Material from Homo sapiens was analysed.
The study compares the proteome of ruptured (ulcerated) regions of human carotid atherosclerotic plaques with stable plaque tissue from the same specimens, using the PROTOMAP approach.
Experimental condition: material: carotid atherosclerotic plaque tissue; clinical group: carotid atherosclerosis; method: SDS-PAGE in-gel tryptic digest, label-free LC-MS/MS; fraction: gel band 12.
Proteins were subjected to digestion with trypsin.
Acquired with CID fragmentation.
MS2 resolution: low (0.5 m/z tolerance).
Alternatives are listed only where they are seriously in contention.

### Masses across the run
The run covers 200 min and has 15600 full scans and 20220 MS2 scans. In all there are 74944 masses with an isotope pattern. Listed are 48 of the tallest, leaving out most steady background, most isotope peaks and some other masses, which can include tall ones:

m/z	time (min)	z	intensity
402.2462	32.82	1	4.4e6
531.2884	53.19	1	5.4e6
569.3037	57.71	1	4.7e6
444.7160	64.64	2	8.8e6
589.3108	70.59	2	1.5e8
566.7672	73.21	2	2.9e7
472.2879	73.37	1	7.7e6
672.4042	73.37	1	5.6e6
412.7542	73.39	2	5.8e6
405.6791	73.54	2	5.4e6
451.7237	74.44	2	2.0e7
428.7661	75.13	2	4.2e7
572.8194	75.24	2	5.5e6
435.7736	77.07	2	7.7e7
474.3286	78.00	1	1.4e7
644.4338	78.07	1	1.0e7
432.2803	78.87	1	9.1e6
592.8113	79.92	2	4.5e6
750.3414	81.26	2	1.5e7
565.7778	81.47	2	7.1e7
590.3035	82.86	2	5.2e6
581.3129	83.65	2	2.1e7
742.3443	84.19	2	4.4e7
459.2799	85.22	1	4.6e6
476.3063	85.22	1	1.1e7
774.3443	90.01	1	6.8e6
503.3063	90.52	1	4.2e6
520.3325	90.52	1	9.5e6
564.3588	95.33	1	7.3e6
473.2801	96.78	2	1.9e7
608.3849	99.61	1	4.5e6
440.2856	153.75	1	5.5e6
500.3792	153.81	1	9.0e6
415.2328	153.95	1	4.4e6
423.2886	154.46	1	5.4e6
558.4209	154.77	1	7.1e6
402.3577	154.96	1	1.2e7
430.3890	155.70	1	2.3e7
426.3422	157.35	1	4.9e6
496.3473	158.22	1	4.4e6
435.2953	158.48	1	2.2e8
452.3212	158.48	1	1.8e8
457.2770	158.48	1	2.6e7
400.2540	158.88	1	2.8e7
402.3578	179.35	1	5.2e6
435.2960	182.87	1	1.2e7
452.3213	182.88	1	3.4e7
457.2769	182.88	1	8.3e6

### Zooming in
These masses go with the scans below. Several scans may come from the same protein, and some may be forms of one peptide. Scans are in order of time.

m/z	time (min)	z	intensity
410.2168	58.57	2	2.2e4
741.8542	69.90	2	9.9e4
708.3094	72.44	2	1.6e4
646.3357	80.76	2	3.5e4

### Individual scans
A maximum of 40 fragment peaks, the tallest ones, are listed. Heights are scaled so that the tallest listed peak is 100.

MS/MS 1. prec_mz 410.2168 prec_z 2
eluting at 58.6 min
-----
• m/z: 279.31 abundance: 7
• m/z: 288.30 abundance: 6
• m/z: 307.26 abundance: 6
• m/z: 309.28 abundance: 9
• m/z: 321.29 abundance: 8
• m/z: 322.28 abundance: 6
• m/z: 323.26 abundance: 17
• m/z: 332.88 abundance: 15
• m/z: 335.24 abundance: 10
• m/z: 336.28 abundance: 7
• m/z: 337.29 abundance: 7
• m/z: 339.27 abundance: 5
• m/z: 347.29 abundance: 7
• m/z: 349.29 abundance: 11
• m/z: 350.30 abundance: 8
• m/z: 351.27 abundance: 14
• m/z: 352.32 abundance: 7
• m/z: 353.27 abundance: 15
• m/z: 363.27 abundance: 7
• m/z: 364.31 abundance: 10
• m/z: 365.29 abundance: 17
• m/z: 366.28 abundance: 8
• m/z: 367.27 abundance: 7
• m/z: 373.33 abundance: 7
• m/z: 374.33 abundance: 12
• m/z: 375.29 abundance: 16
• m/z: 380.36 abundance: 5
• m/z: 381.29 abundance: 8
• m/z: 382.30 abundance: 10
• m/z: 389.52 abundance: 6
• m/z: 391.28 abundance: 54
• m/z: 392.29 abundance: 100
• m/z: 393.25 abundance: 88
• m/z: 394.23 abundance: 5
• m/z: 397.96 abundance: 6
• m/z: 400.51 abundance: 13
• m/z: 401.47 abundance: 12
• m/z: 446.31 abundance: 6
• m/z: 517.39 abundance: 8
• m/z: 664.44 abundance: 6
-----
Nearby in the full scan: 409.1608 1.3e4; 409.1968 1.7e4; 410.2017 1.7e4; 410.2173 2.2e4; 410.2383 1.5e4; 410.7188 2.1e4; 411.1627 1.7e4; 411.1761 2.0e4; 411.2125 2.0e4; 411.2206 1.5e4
Peak labels: 374.33 y4, 375.29 b3 +M[Oxidation]AR, 446.31 b4 +A, 517.39 b5 +A, 347.29 a3
Proposed peptide: M[Oxidation]ARAAGAR (prob. 0.90)
Protein: Divergent protein kinase domain 1C (DIPK1C, Q0P6D2)

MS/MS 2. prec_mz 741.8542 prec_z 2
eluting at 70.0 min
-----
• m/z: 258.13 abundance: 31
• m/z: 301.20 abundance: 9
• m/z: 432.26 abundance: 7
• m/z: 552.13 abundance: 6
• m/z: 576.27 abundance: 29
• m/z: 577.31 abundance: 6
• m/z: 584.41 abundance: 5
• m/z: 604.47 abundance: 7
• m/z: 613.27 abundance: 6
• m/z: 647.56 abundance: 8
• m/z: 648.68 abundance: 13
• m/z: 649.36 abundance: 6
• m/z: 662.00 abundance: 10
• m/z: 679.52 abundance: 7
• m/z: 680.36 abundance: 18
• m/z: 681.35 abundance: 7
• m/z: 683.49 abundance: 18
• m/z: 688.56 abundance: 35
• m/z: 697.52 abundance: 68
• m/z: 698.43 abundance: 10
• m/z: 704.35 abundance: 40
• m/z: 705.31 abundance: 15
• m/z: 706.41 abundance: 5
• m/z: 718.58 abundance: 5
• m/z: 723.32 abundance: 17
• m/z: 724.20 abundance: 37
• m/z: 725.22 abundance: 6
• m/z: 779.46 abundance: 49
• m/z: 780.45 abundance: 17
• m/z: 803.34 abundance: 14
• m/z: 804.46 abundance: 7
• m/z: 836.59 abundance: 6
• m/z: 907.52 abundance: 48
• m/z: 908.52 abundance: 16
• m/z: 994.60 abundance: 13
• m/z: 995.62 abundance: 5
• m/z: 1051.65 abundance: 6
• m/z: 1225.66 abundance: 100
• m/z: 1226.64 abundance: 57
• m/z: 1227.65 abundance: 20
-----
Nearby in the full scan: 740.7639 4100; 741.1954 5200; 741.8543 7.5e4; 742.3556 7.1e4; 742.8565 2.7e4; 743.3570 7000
Peak labels: 258.13 y3 +PAA, 432.26 y4 +C[Propionamide], 576.27 y6 +SG, 704.35 y8 +GA, 803.34 y9 +V, 584.41 y13^2, 648.68 y14^2 +E, 680.36 b7, 779.46 b8 +V, 836.59 b9 +G, 907.52 b10 +A, 994.60 b11 +S, 1051.65 b12 +G, 1225.66 b13 +C[Propionamide], 662.00 b14^2 +P, 697.52 b15^2 +A, 577.31 y6 iso1, 681.35 b7 iso1, 705.31 y8 iso1, 780.45 b8 iso1, 804.46 y9 iso1, 908.52 b10 iso1, 995.62 b11 iso1, 1226.64 b13 iso1
Proposed peptide: SVEVHGAVGASGC[Propionamide]PAA (prob. 0.90)
Protein: Laminin subunit alpha-5 (LAMA5, O15230)

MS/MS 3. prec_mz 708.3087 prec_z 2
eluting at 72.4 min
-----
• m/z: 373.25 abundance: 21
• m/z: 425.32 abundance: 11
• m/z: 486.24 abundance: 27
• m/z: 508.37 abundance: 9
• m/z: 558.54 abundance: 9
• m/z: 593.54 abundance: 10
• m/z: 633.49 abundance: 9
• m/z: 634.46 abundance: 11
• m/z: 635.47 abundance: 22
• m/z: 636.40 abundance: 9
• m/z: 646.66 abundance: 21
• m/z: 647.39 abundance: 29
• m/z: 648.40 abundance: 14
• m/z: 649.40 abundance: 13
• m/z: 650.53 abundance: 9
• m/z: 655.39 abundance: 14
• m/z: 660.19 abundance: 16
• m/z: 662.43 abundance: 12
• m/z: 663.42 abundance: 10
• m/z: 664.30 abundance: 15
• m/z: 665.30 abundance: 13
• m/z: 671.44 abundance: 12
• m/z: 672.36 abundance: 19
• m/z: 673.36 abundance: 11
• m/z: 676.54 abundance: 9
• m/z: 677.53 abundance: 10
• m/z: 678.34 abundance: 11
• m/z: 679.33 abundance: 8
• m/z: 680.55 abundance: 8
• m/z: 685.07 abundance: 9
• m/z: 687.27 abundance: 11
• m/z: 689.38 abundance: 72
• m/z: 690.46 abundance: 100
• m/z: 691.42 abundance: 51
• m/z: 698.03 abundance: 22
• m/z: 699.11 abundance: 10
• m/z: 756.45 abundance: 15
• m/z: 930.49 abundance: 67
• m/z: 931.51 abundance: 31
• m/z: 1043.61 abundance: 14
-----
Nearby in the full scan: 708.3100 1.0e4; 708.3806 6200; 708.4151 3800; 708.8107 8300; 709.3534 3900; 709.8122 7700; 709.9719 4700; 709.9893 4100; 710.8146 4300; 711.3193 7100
Peak labels: 425.32 y3 +YSR, 655.39 y5 +TE, 756.45 y6 +T, 930.49 y7 +C[Propionamide], 1043.61 y8 +I, 593.54 y10^2 +AA, 373.25 b4, 486.24 b5 +I, 931.51 y7 iso1
Proposed peptide: DDAAIC[Propionamide]TTEYSR (prob. 0.90)
Protein: Laminin subunit alpha-5 (LAMA5, O15230)

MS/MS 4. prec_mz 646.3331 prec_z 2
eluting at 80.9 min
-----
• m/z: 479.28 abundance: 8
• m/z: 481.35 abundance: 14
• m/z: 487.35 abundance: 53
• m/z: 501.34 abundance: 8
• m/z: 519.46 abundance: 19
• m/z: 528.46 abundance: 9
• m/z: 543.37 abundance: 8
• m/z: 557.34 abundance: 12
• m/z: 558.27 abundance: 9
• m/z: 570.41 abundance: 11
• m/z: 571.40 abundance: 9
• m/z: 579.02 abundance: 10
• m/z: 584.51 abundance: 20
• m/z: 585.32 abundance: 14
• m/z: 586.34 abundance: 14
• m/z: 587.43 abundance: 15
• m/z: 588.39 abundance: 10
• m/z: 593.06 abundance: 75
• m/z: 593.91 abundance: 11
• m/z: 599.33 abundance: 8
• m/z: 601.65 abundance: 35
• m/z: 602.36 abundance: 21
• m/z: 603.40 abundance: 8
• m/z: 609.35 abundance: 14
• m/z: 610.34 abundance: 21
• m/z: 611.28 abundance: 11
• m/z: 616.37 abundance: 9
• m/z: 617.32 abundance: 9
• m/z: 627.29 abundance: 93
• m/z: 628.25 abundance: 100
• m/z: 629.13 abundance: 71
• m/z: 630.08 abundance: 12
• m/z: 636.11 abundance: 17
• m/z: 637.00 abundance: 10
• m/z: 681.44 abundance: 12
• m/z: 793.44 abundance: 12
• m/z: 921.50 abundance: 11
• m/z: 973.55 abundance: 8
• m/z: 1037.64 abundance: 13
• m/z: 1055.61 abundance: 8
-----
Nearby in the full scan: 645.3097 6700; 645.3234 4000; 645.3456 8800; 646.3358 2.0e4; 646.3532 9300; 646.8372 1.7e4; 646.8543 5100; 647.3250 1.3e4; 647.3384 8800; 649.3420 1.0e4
Peak labels: 479.28 y4, 593.06 y5 +N, 793.44 y7 +SL, 921.50 y8 +K, 1055.61 b9, 481.35 b4-H2O, 681.44 b6-H2O, 1037.64 b9-H2O, 593.91 y5 iso1
Proposed peptide: EQIKSLNNQFA (prob. 0.99)
Protein: Keratin, type II cytoskeletal 1 (KRT1, P04264) (or a close relative), a common contaminant

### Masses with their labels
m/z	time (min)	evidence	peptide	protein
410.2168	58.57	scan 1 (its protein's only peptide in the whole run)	M[Oxidation]ARAAGAR	DIPK1C (rests on one peptide)
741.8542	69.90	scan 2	SVEVHGAVGASGC[Propionamide]PAA	LAMA5
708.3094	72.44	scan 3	DDAAIC[Propionamide]TTEYSR	LAMA5
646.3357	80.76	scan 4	EQIKSLNNQFA	KRT1 (or a close relative), a contaminant

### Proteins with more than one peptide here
- Scans 2 and 3: 2 peptides of Laminin subunit alpha-5 (LAMA5, O15230). These scans cover residues 210-221 and 3680-3695 of its 3695 residues.